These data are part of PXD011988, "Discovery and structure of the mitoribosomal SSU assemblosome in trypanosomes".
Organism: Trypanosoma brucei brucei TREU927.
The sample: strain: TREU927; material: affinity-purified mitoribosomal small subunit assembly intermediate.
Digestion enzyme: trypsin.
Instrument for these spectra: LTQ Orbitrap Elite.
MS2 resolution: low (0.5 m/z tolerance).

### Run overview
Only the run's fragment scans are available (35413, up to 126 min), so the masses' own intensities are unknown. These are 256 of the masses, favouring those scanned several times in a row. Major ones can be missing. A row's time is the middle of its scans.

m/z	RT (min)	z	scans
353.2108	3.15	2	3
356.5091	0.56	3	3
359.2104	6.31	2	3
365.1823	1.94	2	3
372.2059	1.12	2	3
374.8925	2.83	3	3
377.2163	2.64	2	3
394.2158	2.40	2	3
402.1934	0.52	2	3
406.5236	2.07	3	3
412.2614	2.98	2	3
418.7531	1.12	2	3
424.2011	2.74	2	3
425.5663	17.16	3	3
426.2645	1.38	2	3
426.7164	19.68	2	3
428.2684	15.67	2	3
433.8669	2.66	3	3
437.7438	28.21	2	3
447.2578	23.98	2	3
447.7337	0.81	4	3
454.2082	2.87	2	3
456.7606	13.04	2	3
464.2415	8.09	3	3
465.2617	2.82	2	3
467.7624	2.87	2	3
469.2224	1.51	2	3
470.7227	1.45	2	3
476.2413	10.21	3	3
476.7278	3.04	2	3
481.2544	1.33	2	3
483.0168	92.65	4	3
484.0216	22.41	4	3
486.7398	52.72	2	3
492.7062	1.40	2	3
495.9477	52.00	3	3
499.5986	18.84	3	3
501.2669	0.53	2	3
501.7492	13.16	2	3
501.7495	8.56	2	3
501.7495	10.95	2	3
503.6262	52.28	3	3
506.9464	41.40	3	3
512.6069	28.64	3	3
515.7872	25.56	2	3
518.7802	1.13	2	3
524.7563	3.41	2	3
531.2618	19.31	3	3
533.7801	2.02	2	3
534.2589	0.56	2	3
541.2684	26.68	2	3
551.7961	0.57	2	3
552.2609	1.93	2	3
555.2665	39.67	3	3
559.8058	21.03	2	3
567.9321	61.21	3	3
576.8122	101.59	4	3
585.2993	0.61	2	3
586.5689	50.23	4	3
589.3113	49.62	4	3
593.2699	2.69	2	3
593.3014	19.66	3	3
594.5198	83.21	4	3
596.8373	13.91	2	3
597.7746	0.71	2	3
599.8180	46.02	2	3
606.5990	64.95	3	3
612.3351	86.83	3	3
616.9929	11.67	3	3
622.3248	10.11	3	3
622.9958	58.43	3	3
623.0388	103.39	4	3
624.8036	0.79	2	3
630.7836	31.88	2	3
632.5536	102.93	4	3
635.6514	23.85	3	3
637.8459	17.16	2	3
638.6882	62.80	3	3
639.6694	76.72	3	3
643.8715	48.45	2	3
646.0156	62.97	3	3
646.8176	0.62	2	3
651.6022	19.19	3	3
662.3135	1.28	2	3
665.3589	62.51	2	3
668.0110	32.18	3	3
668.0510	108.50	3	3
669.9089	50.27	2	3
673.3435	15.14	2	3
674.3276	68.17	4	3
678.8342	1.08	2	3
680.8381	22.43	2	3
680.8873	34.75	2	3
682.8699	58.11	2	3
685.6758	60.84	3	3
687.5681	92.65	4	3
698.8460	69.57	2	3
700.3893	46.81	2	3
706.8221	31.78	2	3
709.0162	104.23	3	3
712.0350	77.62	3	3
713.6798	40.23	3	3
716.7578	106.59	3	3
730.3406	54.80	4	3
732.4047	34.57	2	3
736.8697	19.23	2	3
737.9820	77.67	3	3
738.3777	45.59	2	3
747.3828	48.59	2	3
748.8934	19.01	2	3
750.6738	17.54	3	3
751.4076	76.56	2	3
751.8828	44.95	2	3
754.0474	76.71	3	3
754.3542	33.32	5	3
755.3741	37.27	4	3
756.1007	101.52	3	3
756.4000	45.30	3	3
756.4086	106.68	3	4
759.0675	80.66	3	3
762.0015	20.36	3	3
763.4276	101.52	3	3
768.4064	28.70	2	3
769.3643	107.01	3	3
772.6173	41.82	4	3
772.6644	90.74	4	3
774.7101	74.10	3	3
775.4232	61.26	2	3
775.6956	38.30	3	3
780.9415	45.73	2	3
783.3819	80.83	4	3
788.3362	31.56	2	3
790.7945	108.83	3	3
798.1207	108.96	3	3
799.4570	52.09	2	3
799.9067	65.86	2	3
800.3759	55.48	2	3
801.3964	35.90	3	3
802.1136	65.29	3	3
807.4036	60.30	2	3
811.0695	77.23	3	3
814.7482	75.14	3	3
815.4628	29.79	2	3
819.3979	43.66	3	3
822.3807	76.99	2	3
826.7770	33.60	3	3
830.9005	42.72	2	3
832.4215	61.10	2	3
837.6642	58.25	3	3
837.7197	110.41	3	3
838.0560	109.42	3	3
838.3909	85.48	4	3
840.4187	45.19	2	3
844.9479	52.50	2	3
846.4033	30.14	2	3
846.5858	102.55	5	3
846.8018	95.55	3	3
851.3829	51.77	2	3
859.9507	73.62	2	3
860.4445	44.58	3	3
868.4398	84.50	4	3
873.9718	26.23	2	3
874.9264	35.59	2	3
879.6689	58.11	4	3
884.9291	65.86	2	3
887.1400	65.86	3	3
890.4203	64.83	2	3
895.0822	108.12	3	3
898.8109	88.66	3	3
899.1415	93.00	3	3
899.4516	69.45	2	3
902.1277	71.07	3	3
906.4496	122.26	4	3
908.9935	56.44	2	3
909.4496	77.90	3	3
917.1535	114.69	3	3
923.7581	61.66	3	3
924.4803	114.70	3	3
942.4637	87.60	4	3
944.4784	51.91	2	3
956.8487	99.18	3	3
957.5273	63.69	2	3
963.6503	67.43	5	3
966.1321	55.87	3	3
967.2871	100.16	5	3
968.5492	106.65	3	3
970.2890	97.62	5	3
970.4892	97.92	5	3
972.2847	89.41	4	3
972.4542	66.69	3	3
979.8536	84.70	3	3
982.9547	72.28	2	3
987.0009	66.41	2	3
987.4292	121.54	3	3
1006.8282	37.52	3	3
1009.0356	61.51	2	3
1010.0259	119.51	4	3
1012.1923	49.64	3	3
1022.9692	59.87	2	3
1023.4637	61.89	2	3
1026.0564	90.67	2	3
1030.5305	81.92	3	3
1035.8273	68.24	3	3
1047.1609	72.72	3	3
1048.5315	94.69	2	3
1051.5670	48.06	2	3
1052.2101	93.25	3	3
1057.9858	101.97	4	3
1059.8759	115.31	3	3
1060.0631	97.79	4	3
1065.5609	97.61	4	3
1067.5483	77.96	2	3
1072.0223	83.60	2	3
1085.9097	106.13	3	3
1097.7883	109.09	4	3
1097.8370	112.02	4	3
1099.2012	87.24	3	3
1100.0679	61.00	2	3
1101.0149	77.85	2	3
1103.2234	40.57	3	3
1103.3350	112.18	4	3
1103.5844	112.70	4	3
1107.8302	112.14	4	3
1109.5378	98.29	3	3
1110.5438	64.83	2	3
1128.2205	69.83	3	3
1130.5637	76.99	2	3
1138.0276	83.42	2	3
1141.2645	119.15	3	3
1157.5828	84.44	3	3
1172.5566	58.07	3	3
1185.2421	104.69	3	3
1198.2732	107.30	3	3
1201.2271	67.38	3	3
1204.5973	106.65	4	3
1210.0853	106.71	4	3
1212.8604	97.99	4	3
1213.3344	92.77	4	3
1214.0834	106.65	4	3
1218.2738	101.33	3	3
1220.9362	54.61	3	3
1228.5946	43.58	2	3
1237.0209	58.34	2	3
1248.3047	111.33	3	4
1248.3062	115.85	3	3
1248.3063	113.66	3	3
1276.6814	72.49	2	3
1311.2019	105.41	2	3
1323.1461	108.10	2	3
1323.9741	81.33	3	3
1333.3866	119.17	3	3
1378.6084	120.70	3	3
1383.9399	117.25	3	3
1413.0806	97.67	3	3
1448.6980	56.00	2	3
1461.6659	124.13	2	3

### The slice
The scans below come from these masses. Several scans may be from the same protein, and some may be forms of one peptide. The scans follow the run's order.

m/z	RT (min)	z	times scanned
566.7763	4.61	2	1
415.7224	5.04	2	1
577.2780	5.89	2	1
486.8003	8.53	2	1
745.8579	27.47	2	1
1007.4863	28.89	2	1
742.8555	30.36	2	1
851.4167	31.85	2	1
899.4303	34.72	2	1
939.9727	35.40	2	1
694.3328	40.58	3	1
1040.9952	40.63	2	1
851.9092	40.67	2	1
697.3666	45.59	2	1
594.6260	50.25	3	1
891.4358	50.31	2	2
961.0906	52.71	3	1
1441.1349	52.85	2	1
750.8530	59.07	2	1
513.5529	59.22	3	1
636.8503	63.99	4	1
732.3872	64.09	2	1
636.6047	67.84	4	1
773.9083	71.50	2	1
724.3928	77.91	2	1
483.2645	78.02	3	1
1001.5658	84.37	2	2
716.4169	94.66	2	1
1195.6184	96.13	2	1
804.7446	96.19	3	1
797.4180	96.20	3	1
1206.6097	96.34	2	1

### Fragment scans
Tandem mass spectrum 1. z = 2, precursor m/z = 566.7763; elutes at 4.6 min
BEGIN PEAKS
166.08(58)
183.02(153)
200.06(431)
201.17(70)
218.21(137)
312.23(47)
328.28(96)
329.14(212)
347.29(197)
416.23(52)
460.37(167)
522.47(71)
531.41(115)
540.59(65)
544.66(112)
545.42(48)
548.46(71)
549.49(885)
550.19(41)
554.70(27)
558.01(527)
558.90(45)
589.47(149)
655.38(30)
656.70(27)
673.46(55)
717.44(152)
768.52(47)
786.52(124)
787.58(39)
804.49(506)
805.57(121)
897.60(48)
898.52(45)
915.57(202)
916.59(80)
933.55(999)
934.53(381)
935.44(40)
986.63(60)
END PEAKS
What each peak is:
- 183.02: b2-NH3
- 200.06: b2
- 218.21: y2
- 312.23: b3-NH3
- 329.14: b3
- 347.29: y3
- 416.23: b4
- 460.37: y4
- 531.41: y9++
- 558.01: parent-H2O++
- 589.47: y5
- 655.38: b6-H2O
- 673.46: b6
- 717.44: y6
- 768.52: b7-H2O
- 786.52: b7
- 804.49: y7
- 805.57: y7 13C
- 897.60: b8-H2O
- 915.57: b8
- 933.55: y8
- 934.53: y8 13C
- 986.63: b9
Putative peptide: AQESQELEAK
Conf.: 0.99
Source protein: RNA editing associated helicase 2 (REH2, Q581T1)

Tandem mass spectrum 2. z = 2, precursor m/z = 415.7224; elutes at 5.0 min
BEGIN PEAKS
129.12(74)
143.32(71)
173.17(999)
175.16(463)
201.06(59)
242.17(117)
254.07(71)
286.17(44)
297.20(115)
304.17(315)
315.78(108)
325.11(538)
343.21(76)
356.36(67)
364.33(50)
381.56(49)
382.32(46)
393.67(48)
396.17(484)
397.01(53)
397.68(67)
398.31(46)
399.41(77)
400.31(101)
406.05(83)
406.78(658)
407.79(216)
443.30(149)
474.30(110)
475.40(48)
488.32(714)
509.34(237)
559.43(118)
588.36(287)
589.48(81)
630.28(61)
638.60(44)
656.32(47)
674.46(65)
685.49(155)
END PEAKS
What each peak is:
- 173.17: a2
- 175.16: y1
- 201.06: b2
- 254.07: b3-H2O
- 286.17: y2-H2O
- 304.17: y2
- 315.78: y6++
- 325.11: b4-H2O
- 343.21: b4
- 396.17: b5-H2O
- 397.01: b5-H2O 13C
- 400.31: y3-NH3
- 406.78: parent-H2O++
- 488.32: y4
- 509.34: b6-H2O
- 559.43: y5
- 656.32: b7
Putative peptide: EAAAALER
Conf.: 0.99
Source protein: RNA editing associated helicase 2 (REH2, Q581T1)

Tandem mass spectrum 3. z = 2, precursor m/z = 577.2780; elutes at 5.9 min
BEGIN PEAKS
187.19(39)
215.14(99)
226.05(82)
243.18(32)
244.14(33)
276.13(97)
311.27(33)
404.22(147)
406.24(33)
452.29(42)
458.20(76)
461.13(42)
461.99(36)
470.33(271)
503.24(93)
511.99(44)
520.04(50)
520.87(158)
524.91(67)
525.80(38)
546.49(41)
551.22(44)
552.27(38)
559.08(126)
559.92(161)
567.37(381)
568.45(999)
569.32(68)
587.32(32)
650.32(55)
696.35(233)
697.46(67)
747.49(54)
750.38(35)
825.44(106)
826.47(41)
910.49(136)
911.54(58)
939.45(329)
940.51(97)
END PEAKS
What each peak is:
- 187.19: a2
- 215.14: b2
- 276.13: y2
- 311.27: b3-H2O
- 404.22: y3
- 458.20: b4
- 470.33: y7++
- 520.87: y8++
- 567.37: y4
- 568.45: parent-H2O++
- 587.32: b5
- 696.35: y5
- 697.46: y5 13C
- 750.38: b6
- 825.44: y6
- 826.47: y6 13C
- 939.45: y7
- 940.51: y7 13C
Putative peptide: LTNEEYQTR
Conf.: 0.99
Source protein: RNA editing associated helicase 2 (REH2, Q581T1)

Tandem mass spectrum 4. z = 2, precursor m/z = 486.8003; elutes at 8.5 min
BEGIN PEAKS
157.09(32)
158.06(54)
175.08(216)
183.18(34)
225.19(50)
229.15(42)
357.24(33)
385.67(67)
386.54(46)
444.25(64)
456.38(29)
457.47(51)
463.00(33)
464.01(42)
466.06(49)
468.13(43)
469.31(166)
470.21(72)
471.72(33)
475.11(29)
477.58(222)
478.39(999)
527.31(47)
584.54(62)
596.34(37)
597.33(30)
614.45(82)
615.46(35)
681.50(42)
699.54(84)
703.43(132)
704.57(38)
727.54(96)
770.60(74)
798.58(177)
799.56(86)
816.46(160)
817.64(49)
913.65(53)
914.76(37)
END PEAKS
What each peak is:
- 157.09: y1-H2O
- 158.06: y1-NH3
- 175.08: y1
- 229.15: y2-NH3
- 357.24: b3
- 477.58: parent-H2O++
- 596.34: b6-H2O
- 614.45: b6
- 615.46: b6 13C
- 699.54: a7
- 703.43: y7
- 704.57: y7 13C
- 727.54: b7
- 770.60: a8
- 798.58: b8
- 799.56: b8 13C
- 816.46: y8
- 817.64: y8 13C
Putative peptide: RLSAVSIAR
Conf.: 0.99
Source protein: RNA editing associated helicase 2 (REH2, Q581T1)

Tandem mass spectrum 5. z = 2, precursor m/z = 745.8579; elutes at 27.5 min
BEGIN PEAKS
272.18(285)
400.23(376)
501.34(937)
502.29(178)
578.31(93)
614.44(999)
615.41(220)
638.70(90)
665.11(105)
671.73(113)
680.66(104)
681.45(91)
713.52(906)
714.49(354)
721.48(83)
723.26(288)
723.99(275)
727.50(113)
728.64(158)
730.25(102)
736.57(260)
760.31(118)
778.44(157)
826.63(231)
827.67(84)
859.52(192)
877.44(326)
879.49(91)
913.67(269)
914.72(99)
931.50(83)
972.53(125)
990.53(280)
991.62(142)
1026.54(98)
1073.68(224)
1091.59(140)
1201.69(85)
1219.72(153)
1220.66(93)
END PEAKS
What each peak is:
- 272.18: y2
- 400.23: y3 or b5-H2O
- 501.34: y4
- 502.29: y4 13C
- 578.31: b6
- 614.44: y5
- 615.41: y5 13C
- 713.52: y6
- 714.49: y6 13C
- 760.31: b8-H2O
- 778.44: b8
- 826.63: y7
- 827.67: y7 13C
- 859.52: b9-H2O
- 877.44: b9
- 913.67: y8
- 914.72: y8 13C
- 972.53: b10-H2O
- 990.53: b10
- 991.62: b10 13C
- 1073.68: y9
- 1091.59: b11
- 1201.69: b12-H2O
- 1219.72: b12
- 1220.66: b12 13C
Putative peptide: GMGGDC(cam)SIVITQPR
Conf.: 0.99
Source protein: RNA editing associated helicase 2 (REH2, Q581T1)

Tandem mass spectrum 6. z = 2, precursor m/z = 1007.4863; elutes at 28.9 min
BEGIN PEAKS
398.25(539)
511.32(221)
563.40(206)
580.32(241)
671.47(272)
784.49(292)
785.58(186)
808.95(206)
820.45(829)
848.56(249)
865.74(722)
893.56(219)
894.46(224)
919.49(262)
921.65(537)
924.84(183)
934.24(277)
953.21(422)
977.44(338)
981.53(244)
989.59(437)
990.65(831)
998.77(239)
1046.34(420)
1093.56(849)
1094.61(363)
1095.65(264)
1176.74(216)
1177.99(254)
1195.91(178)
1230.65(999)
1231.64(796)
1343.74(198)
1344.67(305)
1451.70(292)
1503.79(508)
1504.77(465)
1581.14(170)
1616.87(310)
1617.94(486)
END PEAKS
What each peak is:
- 398.25: b3
- 511.32: b4
- 563.40: y4
- 671.47: b5
- 784.49: b6
- 785.58: b6 13C
- 808.95: y14++
- 820.45: y7
- 865.74: y15++
- 893.56: a7
- 919.49: y8
- 921.65: b7
- 934.24: y16++
- 990.65: b8-H2O
- 998.77: parent-H2O++
- 1093.56: y10
- 1094.61: y10 13C
- 1095.65: b9
- 1176.74: b10-H2O
- 1230.65: y11
- 1231.64: y11 13C
- 1343.74: y12
- 1451.70: b13
- 1503.79: y13
- 1504.77: y13 13C
- 1616.87: y14
Putative peptide: FHIIC(cam)LHSSVGAEEQMR
Conf.: 0.99
Source protein: RNA editing associated helicase 2 (REH2, Q581T1)

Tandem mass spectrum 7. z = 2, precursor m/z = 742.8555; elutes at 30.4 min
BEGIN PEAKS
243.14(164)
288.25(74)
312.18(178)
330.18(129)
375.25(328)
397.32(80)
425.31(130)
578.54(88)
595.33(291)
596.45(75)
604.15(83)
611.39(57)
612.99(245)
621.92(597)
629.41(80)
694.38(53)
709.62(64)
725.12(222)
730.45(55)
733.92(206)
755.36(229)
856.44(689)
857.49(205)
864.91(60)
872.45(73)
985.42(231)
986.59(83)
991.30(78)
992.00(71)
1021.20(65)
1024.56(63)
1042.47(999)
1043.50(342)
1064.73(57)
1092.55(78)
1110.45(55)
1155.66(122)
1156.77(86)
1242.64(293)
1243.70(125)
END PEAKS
What each peak is:
- 243.14: b2
- 288.25: y2
- 312.18: b3-H2O
- 330.18: b3
- 375.25: y3
- 425.31: b4-H2O
- 578.54: y10++
- 595.33: y5
- 596.45: y5 13C
- 611.39: b6-H2O
- 612.99: y11-H2O++
- 621.92: y11++
- 629.41: b6
- 730.45: b7
- 733.92: parent-H2O++
- 755.36: y6
- 856.44: y7
- 857.49: y7 13C
- 872.45: b8-H2O
- 985.42: y8
- 986.59: y8 13C
- 1024.56: y9-H2O
- 1042.47: y9
- 1043.50: y9 13C
- 1092.55: b10-H2O
- 1110.45: b10
- 1155.66: y10
- 1156.77: y10 13C
- 1242.64: y11
- 1243.70: y11 13C
Putative peptide: LESIGETC(cam)GYSIR
Conf.: 0.99
Source protein: RNA editing associated helicase 2 (REH2, Q581T1)

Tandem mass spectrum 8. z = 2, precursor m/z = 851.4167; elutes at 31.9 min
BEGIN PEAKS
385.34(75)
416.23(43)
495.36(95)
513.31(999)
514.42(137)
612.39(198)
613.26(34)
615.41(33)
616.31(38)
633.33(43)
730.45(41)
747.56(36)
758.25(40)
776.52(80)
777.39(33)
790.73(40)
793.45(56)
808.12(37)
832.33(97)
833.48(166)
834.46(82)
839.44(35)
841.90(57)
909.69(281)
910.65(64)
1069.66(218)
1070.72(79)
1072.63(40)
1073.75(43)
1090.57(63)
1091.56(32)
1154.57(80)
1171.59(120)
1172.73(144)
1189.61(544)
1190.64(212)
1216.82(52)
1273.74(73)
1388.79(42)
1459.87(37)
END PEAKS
What each peak is:
- 416.23: y4
- 495.36: y5-H2O
- 513.31: y5
- 514.42: y5 13C
- 612.39: y6
- 613.26: y6 13C
- 615.41: b7-H2O
- 616.31: b7-NH3
- 633.33: b7
- 730.45: y14++
- 776.52: b8-NH3
- 777.39: b8-NH3 13C
- 793.45: b8
- 909.69: y9
- 910.65: y9 13C
- 1069.66: y10
- 1070.72: y10 13C
- 1072.63: b11-H2O
- 1090.57: b11
- 1091.56: b11 13C
- 1171.59: b12-H2O
- 1172.73: b12-NH3
- 1189.61: b12
- 1190.64: b12 13C
- 1216.82: y11
- 1273.74: y12
- 1388.79: y13
- 1459.87: y14
Putative peptide: NGAADGFC(cam)PTVVPPTAK
Conf.: 0.99
Source protein: RNA editing associated helicase 2 (REH2, Q581T1)

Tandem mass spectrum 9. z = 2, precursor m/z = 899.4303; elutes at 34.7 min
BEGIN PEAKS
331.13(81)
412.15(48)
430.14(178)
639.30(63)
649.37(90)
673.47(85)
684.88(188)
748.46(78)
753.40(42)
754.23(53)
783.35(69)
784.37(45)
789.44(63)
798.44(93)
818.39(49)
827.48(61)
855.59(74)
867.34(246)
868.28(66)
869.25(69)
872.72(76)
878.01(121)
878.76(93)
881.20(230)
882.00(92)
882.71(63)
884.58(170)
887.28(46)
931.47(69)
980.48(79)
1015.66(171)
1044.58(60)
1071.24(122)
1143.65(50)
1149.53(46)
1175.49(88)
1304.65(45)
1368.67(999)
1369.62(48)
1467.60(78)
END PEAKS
What each peak is:
- 331.13: b3
- 412.15: b4-H2O
- 430.14: b4
- 639.30: y5
- 684.88: y11++
- 754.23: y6
- 789.44: y13-H2O++
- 798.44: y13++
- 818.39: b7
- 867.34: y7
- 868.28: y7 13C
- 931.47: b8
- 980.48: y8
- 1044.58: b9
- 1143.65: y9
- 1368.67: y11
- 1369.62: y11 13C
- 1467.60: y12
Putative peptide: TTQVPQYILDDM(ox)TEK
Conf.: 0.99
Source protein: RNA editing associated helicase 2 (REH2, Q581T1)

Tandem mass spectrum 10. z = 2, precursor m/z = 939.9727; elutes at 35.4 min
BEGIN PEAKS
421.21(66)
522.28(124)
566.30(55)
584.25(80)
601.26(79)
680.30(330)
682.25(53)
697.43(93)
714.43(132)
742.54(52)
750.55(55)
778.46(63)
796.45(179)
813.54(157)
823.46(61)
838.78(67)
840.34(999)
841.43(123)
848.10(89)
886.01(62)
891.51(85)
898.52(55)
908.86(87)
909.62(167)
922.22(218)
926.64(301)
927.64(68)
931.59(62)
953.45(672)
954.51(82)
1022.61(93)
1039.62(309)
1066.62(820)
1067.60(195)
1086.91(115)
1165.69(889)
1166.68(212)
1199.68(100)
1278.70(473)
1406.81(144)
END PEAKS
What each peak is:
- 421.21: y4
- 522.28: y5
- 584.25: b6-NH3
- 601.26: b6
- 680.30: y7
- 697.43: b7-NH3
- 714.43: b7
- 796.45: b8-NH3
- 813.54: b8
- 823.46: y8-NH3
- 840.34: y8
- 841.43: y8 13C
- 848.10: y16++
- 898.52: a9
- 909.62: b9-NH3
- 926.64: b9
- 927.64: b9 13C
- 953.45: y9
- 954.51: y9 13C
- 1022.61: b10-NH3
- 1039.62: b10
- 1066.62: y10
- 1067.60: y10 13C
- 1165.69: y11
- 1166.68: y11 13C
- 1199.68: b11
- 1278.70: y12
- 1406.81: y13
Putative peptide: AISSNQIVIIC(cam)GTTGC(cam)GK
Conf.: 0.99
Source protein: RNA editing associated helicase 2 (REH2, Q581T1)

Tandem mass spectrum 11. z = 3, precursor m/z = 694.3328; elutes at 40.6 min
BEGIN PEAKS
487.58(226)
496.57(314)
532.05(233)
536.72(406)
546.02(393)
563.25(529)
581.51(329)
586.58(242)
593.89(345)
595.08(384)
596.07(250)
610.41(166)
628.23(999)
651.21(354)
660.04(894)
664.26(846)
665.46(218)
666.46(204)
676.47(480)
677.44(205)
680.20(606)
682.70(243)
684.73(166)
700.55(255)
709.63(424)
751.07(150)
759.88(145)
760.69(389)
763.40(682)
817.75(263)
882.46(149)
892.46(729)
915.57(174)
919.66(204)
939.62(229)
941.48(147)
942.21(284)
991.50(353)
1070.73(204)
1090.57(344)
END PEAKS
What each peak is:
- 496.57: y9++ or b9++
- 546.02: y10++ or b10++
- 563.25: y5
- 586.58: b11-H2O++
- 660.04: b12++
- 664.26: y6
- 665.46: y6 13C
- 700.55: b13-H2O++
- 709.63: b13++
- 751.07: b14-H2O++
- 759.88: b14++
- 763.40: y7
- 817.75: b15++
- 892.46: y8
- 939.62: b17++
- 991.50: y9 or b9
- 1090.57: y10 or b10
Putative peptide: SGSFVQHFTVVEVTDEDGK
Conf.: 0.99
Source protein: RNA editing associated helicase 2 (REH2, Q581T1)

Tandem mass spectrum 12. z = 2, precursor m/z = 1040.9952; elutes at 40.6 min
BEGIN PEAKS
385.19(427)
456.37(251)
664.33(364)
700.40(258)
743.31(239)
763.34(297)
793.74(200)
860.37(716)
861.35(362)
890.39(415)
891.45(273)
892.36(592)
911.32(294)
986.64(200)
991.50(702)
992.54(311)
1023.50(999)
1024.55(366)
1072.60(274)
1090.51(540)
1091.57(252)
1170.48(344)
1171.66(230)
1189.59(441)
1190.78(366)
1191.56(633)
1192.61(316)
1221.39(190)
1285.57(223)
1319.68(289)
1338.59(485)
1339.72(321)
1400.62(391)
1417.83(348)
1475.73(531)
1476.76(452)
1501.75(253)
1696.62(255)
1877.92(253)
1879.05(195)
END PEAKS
The same neutral mass as scan 11, in a different charge state and at about the same time. The peaks in common include that scan's y6, y7 and y8.
What each peak is:
- 664.33: y6
- 700.40: b13-H2O++
- 743.31: b7
- 763.34: y7
- 890.39: b8
- 891.45: b8 13C
- 892.36: y8
- 991.50: y9
- 992.54: y9 13C
- 1072.60: b10-H2O or y10-H2O
- 1090.51: y10
- 1091.57: y10 13C
- 1189.59: b11
- 1190.78: b11 13C
- 1191.56: y11
- 1192.61: y11 13C
- 1338.59: y12
- 1339.72: y12 13C
- 1400.62: b13-NH3
- 1417.83: b13
- 1475.73: y13
- 1476.76: y13 13C
- 1501.75: b14-NH3
- 1877.92: b17
- 1879.05: b17 13C
Putative peptide: SGSFVQHFTVVEVTDEDGK
Conf.: 0.99
Source protein: RNA editing associated helicase 2 (REH2, Q581T1)

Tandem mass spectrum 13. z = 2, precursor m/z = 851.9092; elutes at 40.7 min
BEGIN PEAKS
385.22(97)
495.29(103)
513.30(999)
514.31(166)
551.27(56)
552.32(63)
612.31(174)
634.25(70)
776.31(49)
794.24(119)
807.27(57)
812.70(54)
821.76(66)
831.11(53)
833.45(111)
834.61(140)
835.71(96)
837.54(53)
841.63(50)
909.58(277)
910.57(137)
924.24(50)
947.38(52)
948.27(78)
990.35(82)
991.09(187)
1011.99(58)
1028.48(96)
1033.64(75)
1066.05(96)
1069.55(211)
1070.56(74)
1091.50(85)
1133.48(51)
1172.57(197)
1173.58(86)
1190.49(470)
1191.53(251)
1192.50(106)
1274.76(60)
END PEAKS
Compared with scan 8, the neutral mass is about 0.99 Da heavier. Recurring here: that scan's y5, y6, y9 and y10.
What each peak is:
- 495.29: y5-H2O
- 513.30: y5
- 514.31: y5 13C
- 612.31: y6
- 634.25: b7
- 776.31: b8-H2O
- 794.24: b8
- 909.58: y9
- 910.57: y9 13C
- 1069.55: y10
- 1070.56: y10 13C
- 1091.50: b11
- 1172.57: b12-H2O
- 1173.58: b12-H2O 13C
- 1190.49: b12
- 1191.53: b12 13C
Putative peptide: N(deam)GAADGFC(cam)PTVVPPTAK
Conf.: 0.80
Source protein: RNA editing associated helicase 2 (REH2, Q581T1), if the peptide is right

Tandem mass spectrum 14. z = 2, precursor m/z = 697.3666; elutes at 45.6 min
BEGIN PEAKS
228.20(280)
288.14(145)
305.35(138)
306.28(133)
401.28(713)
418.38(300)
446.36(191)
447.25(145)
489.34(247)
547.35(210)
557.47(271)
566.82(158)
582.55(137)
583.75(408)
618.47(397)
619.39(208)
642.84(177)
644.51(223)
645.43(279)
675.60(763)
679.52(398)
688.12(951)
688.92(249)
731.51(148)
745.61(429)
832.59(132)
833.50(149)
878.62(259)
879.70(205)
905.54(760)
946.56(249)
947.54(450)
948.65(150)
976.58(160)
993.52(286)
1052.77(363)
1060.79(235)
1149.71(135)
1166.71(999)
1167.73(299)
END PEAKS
What each peak is:
- 228.20: b2
- 401.28: y3
- 489.34: b4
- 557.47: y5
- 583.75: y10++
- 644.51: y6
- 688.12: parent-H2O++
- 745.61: y7
- 905.54: y8
- 976.58: b9-NH3
- 993.52: b9
- 1052.77: y9
- 1149.71: y10-NH3
- 1166.71: y10
- 1167.73: y10 13C
Putative peptide: NINFC(cam)TSGVLLR
Conf.: 0.99
Source protein: RNA editing associated helicase 2 (REH2, Q581T1)

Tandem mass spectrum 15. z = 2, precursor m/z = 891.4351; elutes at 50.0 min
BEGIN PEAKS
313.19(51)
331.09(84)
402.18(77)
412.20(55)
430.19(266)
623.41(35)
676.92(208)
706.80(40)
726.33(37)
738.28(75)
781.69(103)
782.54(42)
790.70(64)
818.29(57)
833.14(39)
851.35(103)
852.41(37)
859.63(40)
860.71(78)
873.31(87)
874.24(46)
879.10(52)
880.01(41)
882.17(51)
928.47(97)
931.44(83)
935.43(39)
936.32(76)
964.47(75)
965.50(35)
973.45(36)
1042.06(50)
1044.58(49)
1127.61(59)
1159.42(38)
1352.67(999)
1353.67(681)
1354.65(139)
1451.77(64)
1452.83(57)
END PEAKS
Against scan 9, this peptide measures about 15.99 Da lighter. Shared peaks include that scan's b3, b4, b7, b8 and b9. Moved by the same mass: scan 9's y5 to 623.41, y6 to 738.28, y7 to 851.35, y8 to 964.47, y9 to 1127.61.
What each peak is:
- 313.19: b3-H2O
- 331.09: b3
- 402.18: a4
- 412.20: b4-H2O
- 430.19: b4
- 623.41: y5
- 676.92: y11++
- 726.33: y12++
- 738.28: y6
- 818.29: b7
- 851.35: y7
- 852.41: y7 13C
- 931.44: b8
- 964.47: y8
- 965.50: y8 13C
- 1044.58: b9
- 1127.61: y9
- 1352.67: y11
- 1353.67: y11 13C
- 1451.77: y12
- 1452.83: y12 13C
Putative peptide: TTQVPQYILDDMTEK
Conf.: 0.99
Source protein: RNA editing associated helicase 2 (REH2, Q581T1)

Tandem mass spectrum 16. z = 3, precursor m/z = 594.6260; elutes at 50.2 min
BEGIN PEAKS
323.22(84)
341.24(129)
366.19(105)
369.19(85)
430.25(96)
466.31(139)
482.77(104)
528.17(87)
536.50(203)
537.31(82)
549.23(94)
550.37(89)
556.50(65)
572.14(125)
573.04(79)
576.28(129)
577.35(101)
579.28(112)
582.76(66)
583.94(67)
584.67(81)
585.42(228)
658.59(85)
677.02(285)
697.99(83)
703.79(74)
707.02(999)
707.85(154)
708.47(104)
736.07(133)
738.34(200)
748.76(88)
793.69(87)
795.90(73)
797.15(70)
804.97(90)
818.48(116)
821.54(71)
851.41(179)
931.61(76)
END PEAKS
Same neutral mass as scan 15, at another charge and at about the same time. Recurring here: that scan's b4, b8, y6, y7 and y11++.
What each peak is:
- 430.25: b4
- 466.31: b8++
- 482.77: y8++
- 677.02: y11++
- 703.79: b12++
- 738.34: y6
- 818.48: b7 or b14++
- 851.41: y7
- 931.61: b8
Putative peptide: TTQVPQYILDDMTEK
Conf.: 0.90
Source protein: RNA editing associated helicase 2 (REH2, Q581T1)

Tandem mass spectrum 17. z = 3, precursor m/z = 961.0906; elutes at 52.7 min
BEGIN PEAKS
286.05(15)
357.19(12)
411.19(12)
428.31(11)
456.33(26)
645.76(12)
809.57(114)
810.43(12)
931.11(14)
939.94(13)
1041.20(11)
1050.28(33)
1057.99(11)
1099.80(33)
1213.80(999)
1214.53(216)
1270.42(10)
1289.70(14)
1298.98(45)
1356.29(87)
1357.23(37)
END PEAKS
What each peak is:
- 456.33: b5
- 809.57: y21+++
- 1050.28: y18++
- 1099.80: y19++
- 1213.80: y21++
- 1298.98: y23++
- 1356.29: y24++
Putative peptide: AVDGLPMVEEEDVAHPEQWADADSDR
Conf.: 0.90
Source protein: RNA editing associated helicase 2 (REH2, Q581T1)

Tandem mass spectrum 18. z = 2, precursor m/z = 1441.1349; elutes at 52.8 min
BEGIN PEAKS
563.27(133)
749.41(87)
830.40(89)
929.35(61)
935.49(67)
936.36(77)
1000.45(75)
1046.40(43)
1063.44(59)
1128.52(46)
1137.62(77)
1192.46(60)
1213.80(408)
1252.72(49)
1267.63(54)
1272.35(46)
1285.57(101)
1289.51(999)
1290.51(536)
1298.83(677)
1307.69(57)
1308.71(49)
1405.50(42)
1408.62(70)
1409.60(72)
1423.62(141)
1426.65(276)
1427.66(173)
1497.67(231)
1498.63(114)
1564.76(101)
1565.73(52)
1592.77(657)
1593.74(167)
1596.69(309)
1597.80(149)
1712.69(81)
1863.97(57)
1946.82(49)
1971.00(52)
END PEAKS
What each peak is:
- 563.27: y5
- 749.41: y7
- 935.49: y8
- 1046.40: y9-NH3
- 1063.44: y9
- 1192.46: y10
- 1213.80: y21++
- 1267.63: b12-H2O
- 1285.57: b12
- 1289.51: y11
- 1290.51: y11 13C
- 1298.83: y23++
- 1405.50: y25++
- 1408.62: y12-H2O
- 1409.60: y12-NH3
- 1426.65: y12
- 1427.66: y12 13C
- 1497.67: y13
- 1498.63: y13 13C
- 1564.76: a15
- 1592.77: b15
- 1593.74: b15 13C
- 1596.69: y14
- 1597.80: y14 13C
- 1946.82: b18
Putative peptide: AVDGLPMVEEEDVAHPEQWADADSDR
Conf.: 0.99
Source protein: RNA editing associated helicase 2 (REH2, Q581T1)

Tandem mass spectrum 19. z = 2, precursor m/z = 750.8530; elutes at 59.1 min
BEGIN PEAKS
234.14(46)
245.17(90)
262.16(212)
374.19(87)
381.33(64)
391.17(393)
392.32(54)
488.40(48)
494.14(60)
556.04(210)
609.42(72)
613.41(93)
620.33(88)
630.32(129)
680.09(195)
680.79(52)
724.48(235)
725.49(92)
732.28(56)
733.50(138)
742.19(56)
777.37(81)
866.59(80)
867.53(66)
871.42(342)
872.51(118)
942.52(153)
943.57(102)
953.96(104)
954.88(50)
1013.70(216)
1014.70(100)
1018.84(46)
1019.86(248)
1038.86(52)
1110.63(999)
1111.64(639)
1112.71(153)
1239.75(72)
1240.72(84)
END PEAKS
What each peak is:
- 245.17: b2-NH3
- 262.16: b2
- 374.19: b3-NH3
- 381.33: y3
- 391.17: b3
- 392.32: b3 13C
- 488.40: b4
- 556.04: y10++
- 609.42: y5
- 620.33: y11++
- 630.32: b6
- 724.48: y6
- 725.49: y6 13C
- 777.37: b7
- 871.42: y7
- 872.51: y7 13C
- 942.52: y8
- 943.57: y8 13C
- 1013.70: y9
- 1014.70: y9 13C
- 1110.63: y10
- 1111.64: y10 13C
Putative peptide: FNEPAAFDDLFSK
Conf.: 0.99
Source protein: RNA editing associated helicase 2 (REH2, Q581T1)

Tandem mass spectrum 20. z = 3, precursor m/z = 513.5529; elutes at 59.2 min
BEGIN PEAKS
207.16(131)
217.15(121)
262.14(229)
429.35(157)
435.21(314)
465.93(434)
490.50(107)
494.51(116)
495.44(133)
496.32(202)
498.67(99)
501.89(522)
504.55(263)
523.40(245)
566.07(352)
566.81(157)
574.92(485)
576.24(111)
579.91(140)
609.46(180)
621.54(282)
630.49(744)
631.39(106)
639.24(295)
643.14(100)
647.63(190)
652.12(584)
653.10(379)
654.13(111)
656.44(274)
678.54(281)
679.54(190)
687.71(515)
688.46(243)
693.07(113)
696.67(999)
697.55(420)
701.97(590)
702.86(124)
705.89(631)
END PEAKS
Relative to scan 19, this peptide measures about 37.95 Da heavier. Recurring here: that scan's b2 and b6. Shifted by that mass, divided by the ion's charge: that scan's y10++ to 574.92.
What each peak is:
- 262.14: b2
- 494.51: y4
- 523.40: b9++
- 574.92: y10++
- 579.91: b10++
- 630.49: b6
- 631.39: b6 13C
- 696.67: y12++
Putative peptide: FNEPAAFDDLFSK and a calcium ion in place of two protons (+37.947 Da), position not fixed by the fragments
Conf.: 0.90
Source protein: RNA editing associated helicase 2 (REH2, Q581T1)

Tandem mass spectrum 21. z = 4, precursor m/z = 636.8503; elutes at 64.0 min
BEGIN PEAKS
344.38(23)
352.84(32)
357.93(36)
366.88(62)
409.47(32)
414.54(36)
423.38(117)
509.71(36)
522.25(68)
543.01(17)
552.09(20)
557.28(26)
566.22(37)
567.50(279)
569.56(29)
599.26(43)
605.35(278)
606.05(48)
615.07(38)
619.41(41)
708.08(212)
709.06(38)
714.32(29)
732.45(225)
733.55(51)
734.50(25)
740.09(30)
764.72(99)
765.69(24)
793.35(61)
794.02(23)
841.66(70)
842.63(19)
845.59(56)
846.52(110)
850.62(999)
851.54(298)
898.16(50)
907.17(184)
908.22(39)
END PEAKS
What each peak is:
- 522.25: b5
- 567.50: y14+++
- 605.35: y15+++
- 619.41: b6
- 708.08: y11++
- 732.45: b7
- 733.55: b7 13C
- 764.72: y12++
- 845.59: b8
- 850.62: y14++
- 907.17: y15++
Putative peptide: LLHSAPLLN(deam)GINYLIIDEIHER
Conf.: 0.55
Next best: LLHSAPLLNGIN(deam)YLIIDEIHER [0.15]
Same sequence; the site is what is uncertain.
Source protein: RNA editing associated helicase 2 (REH2, Q581T1), if the peptide is right

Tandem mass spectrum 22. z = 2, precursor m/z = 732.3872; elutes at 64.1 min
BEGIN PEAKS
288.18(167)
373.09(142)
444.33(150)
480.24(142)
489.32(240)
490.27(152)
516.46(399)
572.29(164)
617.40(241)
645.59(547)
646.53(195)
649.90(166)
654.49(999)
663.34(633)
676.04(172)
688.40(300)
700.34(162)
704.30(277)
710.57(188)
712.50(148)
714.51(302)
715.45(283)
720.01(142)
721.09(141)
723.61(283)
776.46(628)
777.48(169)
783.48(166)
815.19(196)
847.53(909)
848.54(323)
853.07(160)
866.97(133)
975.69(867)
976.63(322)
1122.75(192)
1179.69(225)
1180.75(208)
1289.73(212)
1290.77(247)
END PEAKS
What each peak is:
- 288.18: y2
- 489.32: b5
- 516.46: y4
- 617.40: b6
- 654.49: y11++
- 663.34: y5
- 688.40: b7
- 723.61: parent-H2O++
- 776.46: y6
- 777.48: y6 13C
- 783.48: b8-H2O
- 847.53: y7
- 848.54: y7 13C
- 975.69: y8
- 976.63: y8 13C
- 1122.75: y9
- 1179.69: y10
- 1180.75: y10 13C
- 1289.73: b12
- 1290.77: y11-NH3
Putative peptide: GVQGFQALM(ox)DLIR
Conf.: 0.99
Source protein: RNA editing associated helicase 2 (REH2, Q581T1)

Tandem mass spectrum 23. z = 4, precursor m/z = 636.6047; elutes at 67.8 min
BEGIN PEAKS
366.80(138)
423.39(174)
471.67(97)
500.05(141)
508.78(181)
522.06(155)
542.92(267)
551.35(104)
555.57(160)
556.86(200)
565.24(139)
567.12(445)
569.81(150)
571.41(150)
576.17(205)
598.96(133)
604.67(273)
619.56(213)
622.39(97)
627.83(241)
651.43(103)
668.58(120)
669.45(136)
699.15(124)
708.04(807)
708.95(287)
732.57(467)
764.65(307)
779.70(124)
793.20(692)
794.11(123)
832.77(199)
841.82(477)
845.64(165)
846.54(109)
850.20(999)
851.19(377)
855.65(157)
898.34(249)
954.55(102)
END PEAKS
What each peak is:
- 366.80: b7++
- 567.12: y14+++
- 619.56: b6
- 622.39: b12++
- 708.04: y11++
- 732.57: b7
- 764.65: y12++
- 793.20: y13++
- 845.64: b8
- 846.54: b8 13C
- 850.20: y14++
Putative peptide: LLHSAPLLNGINYLIIDEIHER
Conf.: 0.90
Source protein: RNA editing associated helicase 2 (REH2, Q581T1)

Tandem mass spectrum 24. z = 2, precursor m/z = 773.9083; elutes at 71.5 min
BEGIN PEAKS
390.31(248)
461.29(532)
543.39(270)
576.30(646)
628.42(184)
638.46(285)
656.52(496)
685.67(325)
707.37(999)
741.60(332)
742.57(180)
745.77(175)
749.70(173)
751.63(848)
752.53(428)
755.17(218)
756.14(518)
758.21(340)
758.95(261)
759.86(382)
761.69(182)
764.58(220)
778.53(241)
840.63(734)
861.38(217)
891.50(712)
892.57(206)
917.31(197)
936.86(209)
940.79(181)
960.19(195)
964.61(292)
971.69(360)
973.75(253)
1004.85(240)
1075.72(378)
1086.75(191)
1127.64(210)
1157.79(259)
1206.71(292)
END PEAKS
What each peak is:
- 390.31: y3
- 461.29: y4
- 543.39: b6
- 576.30: y5
- 638.46: b7-H2O
- 656.52: b7
- 707.37: y6
- 745.77: y14++
- 778.53: y7
- 840.63: b9
- 891.50: y8
- 892.57: y8 13C
- 971.69: b10
- 1075.72: y10
- 1086.75: b11
- 1157.79: b12
- 1206.71: y11
Putative peptide: GIGIMALIAMDASQR
Conf.: 0.99
Source protein: RNA editing associated helicase 2 (REH2, Q581T1)

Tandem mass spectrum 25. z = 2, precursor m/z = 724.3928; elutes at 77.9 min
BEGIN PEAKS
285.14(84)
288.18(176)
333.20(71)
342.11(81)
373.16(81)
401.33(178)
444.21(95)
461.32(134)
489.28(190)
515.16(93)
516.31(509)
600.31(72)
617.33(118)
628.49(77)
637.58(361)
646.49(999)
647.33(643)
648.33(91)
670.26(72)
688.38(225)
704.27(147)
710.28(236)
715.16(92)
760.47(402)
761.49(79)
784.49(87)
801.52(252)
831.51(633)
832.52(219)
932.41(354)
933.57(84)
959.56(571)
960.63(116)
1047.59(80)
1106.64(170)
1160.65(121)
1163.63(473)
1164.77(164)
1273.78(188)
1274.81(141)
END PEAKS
Compared with scan 22, this peptide measures about 15.99 Da lighter. Recurring here: that scan's b5, b6, b7, y2 and y4. Moved by the same mass: that scan's b12 to 1273.78, y6 to 760.47, y7 to 831.51, y8 to 959.56, y9 to 1106.64.
What each peak is:
- 285.14: b3
- 288.18: y2
- 342.11: b4
- 401.33: y3
- 461.32: a5
- 489.28: b5
- 516.31: y4
- 600.31: b6-NH3
- 617.33: b6
- 646.49: y11++
- 670.26: b7-H2O
- 688.38: b7
- 760.47: y6
- 761.49: y6 13C
- 784.49: b8-NH3
- 801.52: b8
- 831.51: y7
- 832.52: y7 13C
- 932.41: b9
- 933.57: b9 13C
- 959.56: y8
- 960.63: y8 13C
- 1047.59: b10
- 1106.64: y9
- 1160.65: b11
- 1163.63: y10
- 1164.77: y10 13C
- 1273.78: b12
- 1274.81: b12 13C
Putative peptide: GVQGFQALMDLIR
Conf.: 0.99
Source protein: RNA editing associated helicase 2 (REH2, Q581T1)

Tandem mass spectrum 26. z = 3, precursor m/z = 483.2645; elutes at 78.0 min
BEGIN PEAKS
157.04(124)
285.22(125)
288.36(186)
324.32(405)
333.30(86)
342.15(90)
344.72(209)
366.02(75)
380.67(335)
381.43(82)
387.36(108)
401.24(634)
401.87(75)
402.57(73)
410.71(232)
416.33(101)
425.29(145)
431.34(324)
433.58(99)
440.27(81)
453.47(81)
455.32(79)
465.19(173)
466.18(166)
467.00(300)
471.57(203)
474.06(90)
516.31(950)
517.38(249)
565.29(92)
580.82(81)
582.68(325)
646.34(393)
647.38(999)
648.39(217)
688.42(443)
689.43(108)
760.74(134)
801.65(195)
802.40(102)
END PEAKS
The same neutral mass as scan 25, in a different charge state and at about the same time. The peaks in common include that scan's b3, b4, b7, b8, y2, y4 and y11++.
What each peak is:
- 157.04: b2 or y1-H2O
- 285.22: b3
- 288.36: y2
- 324.32: y5++ or b4-H2O
- 342.15: b4
- 344.72: b7++
- 380.67: y6++
- 401.24: y3 or b8++
- 416.33: y7++
- 467.00: b9++
- 516.31: y4
- 517.38: y4 13C
- 580.82: b11++
- 582.68: y10++
- 646.34: y11++
- 647.38: y5
- 648.39: y5 13C
- 688.42: b7
- 689.43: b7 13C
- 801.65: b8
Putative peptide: GVQGFQALMDLIR
Conf.: 0.99
Source protein: RNA editing associated helicase 2 (REH2, Q581T1)

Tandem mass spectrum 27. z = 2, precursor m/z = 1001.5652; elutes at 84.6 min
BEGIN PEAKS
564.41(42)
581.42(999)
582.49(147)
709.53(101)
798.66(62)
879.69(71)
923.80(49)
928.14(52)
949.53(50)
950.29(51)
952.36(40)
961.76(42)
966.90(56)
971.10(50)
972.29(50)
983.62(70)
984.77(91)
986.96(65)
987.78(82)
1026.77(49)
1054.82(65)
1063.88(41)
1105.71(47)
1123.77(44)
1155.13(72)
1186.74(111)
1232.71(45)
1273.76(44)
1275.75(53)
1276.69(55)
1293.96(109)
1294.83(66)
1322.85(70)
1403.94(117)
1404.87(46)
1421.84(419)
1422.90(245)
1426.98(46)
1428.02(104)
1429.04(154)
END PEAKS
What each peak is:
- 564.41: y5-NH3
- 581.42: y5
- 582.49: y5 13C
- 709.53: y6
- 798.66: b7-H2O
- 1026.77: y9
- 1105.71: b9-H2O
- 1123.77: b9
- 1186.74: y10
- 1275.75: b11-H2O
- 1293.96: b11
- 1294.83: b11 13C
- 1403.94: b12-H2O
- 1421.84: b12
- 1422.90: b12 13C
Putative peptide: IIELFTVC(cam)FGLQPPLVR
Conf.: 0.90
Source protein: RNA editing associated helicase 2 (REH2, Q581T1)

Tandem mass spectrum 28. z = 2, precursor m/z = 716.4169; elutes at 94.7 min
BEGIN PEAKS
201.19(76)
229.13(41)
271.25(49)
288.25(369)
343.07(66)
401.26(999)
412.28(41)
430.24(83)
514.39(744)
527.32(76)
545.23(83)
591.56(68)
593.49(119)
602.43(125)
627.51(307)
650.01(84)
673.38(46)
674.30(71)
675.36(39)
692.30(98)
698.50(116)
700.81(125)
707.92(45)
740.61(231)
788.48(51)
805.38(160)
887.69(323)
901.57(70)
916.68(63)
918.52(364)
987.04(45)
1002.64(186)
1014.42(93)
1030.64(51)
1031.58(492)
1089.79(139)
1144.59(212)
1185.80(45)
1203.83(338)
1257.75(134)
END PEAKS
What each peak is:
- 201.19: a2
- 229.13: b2
- 271.25: y2-NH3
- 288.25: y2
- 343.07: b3
- 401.26: y3
- 412.28: b4-H2O
- 430.24: b4
- 514.39: y4
- 527.32: b5-H2O
- 545.23: b5
- 593.49: y10-H2O++
- 602.43: y10++
- 627.51: y5
- 650.01: y11-H2O++
- 674.30: b6-H2O
- 692.30: b6
- 740.61: y6
- 788.48: b7-NH3
- 805.38: b7
- 887.69: y7
- 901.57: b8-NH3
- 918.52: b8
- 1002.64: y8
- 1014.42: b9-NH3
- 1031.58: b9
- 1089.79: y9
- 1144.59: b10
- 1185.80: y10-H2O
- 1203.83: y10
- 1257.75: b11
Putative peptide: DINSDFLLILLR
Conf.: 0.99
Source protein: RNA editing associated helicase 2 (REH2, Q581T1)

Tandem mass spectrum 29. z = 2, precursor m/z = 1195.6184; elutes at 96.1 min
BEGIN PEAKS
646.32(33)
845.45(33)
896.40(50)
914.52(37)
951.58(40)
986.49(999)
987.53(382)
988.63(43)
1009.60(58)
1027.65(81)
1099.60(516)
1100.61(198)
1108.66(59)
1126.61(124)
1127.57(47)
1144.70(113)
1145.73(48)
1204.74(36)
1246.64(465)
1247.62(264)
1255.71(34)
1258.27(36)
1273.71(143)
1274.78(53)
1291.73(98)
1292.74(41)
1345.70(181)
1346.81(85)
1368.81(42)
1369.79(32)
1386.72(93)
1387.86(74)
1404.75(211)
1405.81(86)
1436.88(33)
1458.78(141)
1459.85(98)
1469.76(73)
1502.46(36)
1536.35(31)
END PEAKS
What each peak is:
- 646.32: y5
- 914.52: b9-H2O
- 986.49: y8
- 987.53: y8 13C
- 1027.65: b10-H2O
- 1099.60: y9
- 1100.61: y9 13C
- 1126.61: b11-H2O
- 1127.57: b11-H2O 13C
- 1144.70: b11
- 1145.73: b11 13C
- 1246.64: y10
- 1247.62: y10 13C
- 1273.71: b12-H2O
- 1274.78: b12-H2O 13C
- 1291.73: b12
- 1292.74: b12 13C
- 1345.70: y11
- 1346.81: y11 13C
- 1386.72: b13-H2O
- 1387.86: b13-H2O 13C
- 1404.75: b13
- 1405.81: b13 13C
- 1458.78: y12
- 1459.85: y12 13C
Putative peptide: SLDLTDSSILVFLPGWDEINR
Conf.: 0.90
Source protein: RNA editing associated helicase 2 (REH2, Q581T1)

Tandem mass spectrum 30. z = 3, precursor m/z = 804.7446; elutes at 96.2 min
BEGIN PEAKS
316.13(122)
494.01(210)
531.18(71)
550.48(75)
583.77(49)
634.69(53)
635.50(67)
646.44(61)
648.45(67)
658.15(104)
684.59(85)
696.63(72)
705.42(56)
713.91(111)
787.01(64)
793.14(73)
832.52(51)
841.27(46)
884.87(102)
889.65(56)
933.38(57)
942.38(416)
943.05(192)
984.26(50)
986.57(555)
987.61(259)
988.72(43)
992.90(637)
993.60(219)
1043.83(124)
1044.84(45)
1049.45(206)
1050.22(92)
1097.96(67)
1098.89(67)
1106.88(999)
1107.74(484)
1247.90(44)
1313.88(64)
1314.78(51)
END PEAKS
What each peak is: nothing assigned
Putative peptide: no peptide assigned

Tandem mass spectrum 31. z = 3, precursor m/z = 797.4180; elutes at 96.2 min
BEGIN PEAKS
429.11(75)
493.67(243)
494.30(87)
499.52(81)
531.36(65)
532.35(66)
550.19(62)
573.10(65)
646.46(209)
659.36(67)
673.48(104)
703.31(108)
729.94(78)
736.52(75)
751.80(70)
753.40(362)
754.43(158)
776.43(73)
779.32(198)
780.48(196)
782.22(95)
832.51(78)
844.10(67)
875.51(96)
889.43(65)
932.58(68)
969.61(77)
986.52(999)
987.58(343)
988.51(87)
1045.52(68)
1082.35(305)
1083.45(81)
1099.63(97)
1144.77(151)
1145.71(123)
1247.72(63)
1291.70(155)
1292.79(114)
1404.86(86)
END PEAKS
The same neutral mass as scan 29, in a different charge state and at about the same time. Shared peaks include that scan's b11, b12, b13, y8 and y9.
What each peak is:
- 531.36: y4
- 573.10: b11++
- 646.46: y5 or b12++
- 673.48: y11++
- 703.31: b13++
- 729.94: y12++
- 832.51: y6
- 889.43: y7
- 932.58: b9
- 969.61: y8-NH3
- 986.52: y8
- 987.58: y8 13C
- 1045.52: b10
- 1099.63: y9
- 1144.77: b11
- 1145.71: b11 13C
- 1291.70: b12
- 1292.79: b12 13C
- 1404.86: b13
Putative peptide: SLDLTDSSILVFLPGWDEINR
Conf.: 0.90
Source protein: RNA editing associated helicase 2 (REH2, Q581T1)

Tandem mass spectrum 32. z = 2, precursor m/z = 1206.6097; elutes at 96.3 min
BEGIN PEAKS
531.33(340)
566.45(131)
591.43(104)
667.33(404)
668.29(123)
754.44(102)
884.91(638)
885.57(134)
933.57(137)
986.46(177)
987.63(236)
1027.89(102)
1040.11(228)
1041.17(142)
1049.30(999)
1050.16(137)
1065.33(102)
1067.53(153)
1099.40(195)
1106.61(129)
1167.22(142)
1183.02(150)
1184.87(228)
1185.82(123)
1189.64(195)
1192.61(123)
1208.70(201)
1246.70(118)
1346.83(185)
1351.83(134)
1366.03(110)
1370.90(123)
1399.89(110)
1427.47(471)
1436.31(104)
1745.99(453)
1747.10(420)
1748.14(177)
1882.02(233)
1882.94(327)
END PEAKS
Against scan 31, the neutral mass is about 21.97 Da heavier. Shared peaks include scan 31's y4 and y8. Shifted by that mass: scan 31's b10 to 1067.53.
What each peak is:
- 531.33: y4
- 667.33: b6
- 668.29: b6 13C
- 754.44: b7
- 986.46: y8
- 1040.11: y18-H2O++
- 1049.30: y18++
- 1067.53: b10
- 1106.61: y19++
- 1246.70: y10
- 1745.99: y15
- 1747.10: y15 13C
- 1882.02: b17
- 1882.94: y16
Putative peptide: SLDLTDSSILVFLPGWDEINR and a sodium ion in place of a proton (+21.982 Da), position not fixed by the fragments
Conf.: 0.90
Source protein: RNA editing associated helicase 2 (REH2, Q581T1)

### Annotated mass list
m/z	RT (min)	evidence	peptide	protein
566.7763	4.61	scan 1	AQESQELEAK	REH2
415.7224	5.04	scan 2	EAAAALER	REH2
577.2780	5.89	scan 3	LTNEEYQTR	REH2
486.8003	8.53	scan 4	RLSAVSIAR	REH2
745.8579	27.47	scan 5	GMGGDC(cam)SIVITQPR	REH2
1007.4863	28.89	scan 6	FHIIC(cam)LHSSVGAEEQMR	REH2
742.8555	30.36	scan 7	LESIGETC(cam)GYSIR	REH2
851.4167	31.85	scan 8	NGAADGFC(cam)PTVVPPTAK	REH2
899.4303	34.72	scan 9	TTQVPQYILDDM(ox)TEK	REH2
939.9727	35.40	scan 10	AISSNQIVIIC(cam)GTTGC(cam)GK	REH2
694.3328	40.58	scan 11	SGSFVQHFTVVEVTDEDGK	REH2
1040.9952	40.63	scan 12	SGSFVQHFTVVEVTDEDGK	REH2
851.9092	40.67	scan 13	N(deam)GAADGFC(cam)PTVVPPTAK (uncertain)	REH2, if the peptide is right
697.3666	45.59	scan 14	NINFC(cam)TSGVLLR	REH2
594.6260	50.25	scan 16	TTQVPQYILDDMTEK	REH2
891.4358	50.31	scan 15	TTQVPQYILDDMTEK	REH2
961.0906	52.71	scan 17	AVDGLPMVEEEDVAHPEQWADADSDR	REH2
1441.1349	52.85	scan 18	AVDGLPMVEEEDVAHPEQWADADSDR	REH2
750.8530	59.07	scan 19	FNEPAAFDDLFSK	REH2
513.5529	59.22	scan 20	FNEPAAFDDLFSK plus a calcium ion in place of two protons (+37.947 Da), site not determined	REH2
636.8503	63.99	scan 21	LLHSAPLLN(deam)GINYLIIDEIHER (uncertain)	REH2, if the peptide is right
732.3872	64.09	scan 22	GVQGFQALM(ox)DLIR	REH2
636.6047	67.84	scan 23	LLHSAPLLNGINYLIIDEIHER	REH2
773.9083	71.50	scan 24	GIGIMALIAMDASQR	REH2
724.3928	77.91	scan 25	GVQGFQALMDLIR	REH2
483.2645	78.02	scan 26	GVQGFQALMDLIR	REH2
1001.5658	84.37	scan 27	IIELFTVC(cam)FGLQPPLVR	REH2
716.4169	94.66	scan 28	DINSDFLLILLR	REH2
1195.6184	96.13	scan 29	SLDLTDSSILVFLPGWDEINR	REH2
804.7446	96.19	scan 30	unlabelled	-
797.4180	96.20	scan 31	SLDLTDSSILVFLPGWDEINR	REH2
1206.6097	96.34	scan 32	SLDLTDSSILVFLPGWDEINR with a sodium ion in place of a proton (+21.982 Da); the site is not settled	REH2

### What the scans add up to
- Scans 1, 2, 3, 4, 5, 6, 7, 8, 9, 10, 11, 12, 14, 15, 16, 17, 18, 19, 20, 22, 23, 24, 25, 26, 27, 28, 29, 31 and 32: 20 peptides of RNA editing associated helicase 2 (REH2, Q581T1). These scans cover residues 1160-1176, 1182-1200, 1213-1225, 1229-1241, 1267-1317, 1322-1330, 1350-1405, 1412-1424, 1432-1477, 1543-1567, 1592-1612 and 1623-1639 of its 2167 residues. Scans 13 and 21 may belong here too.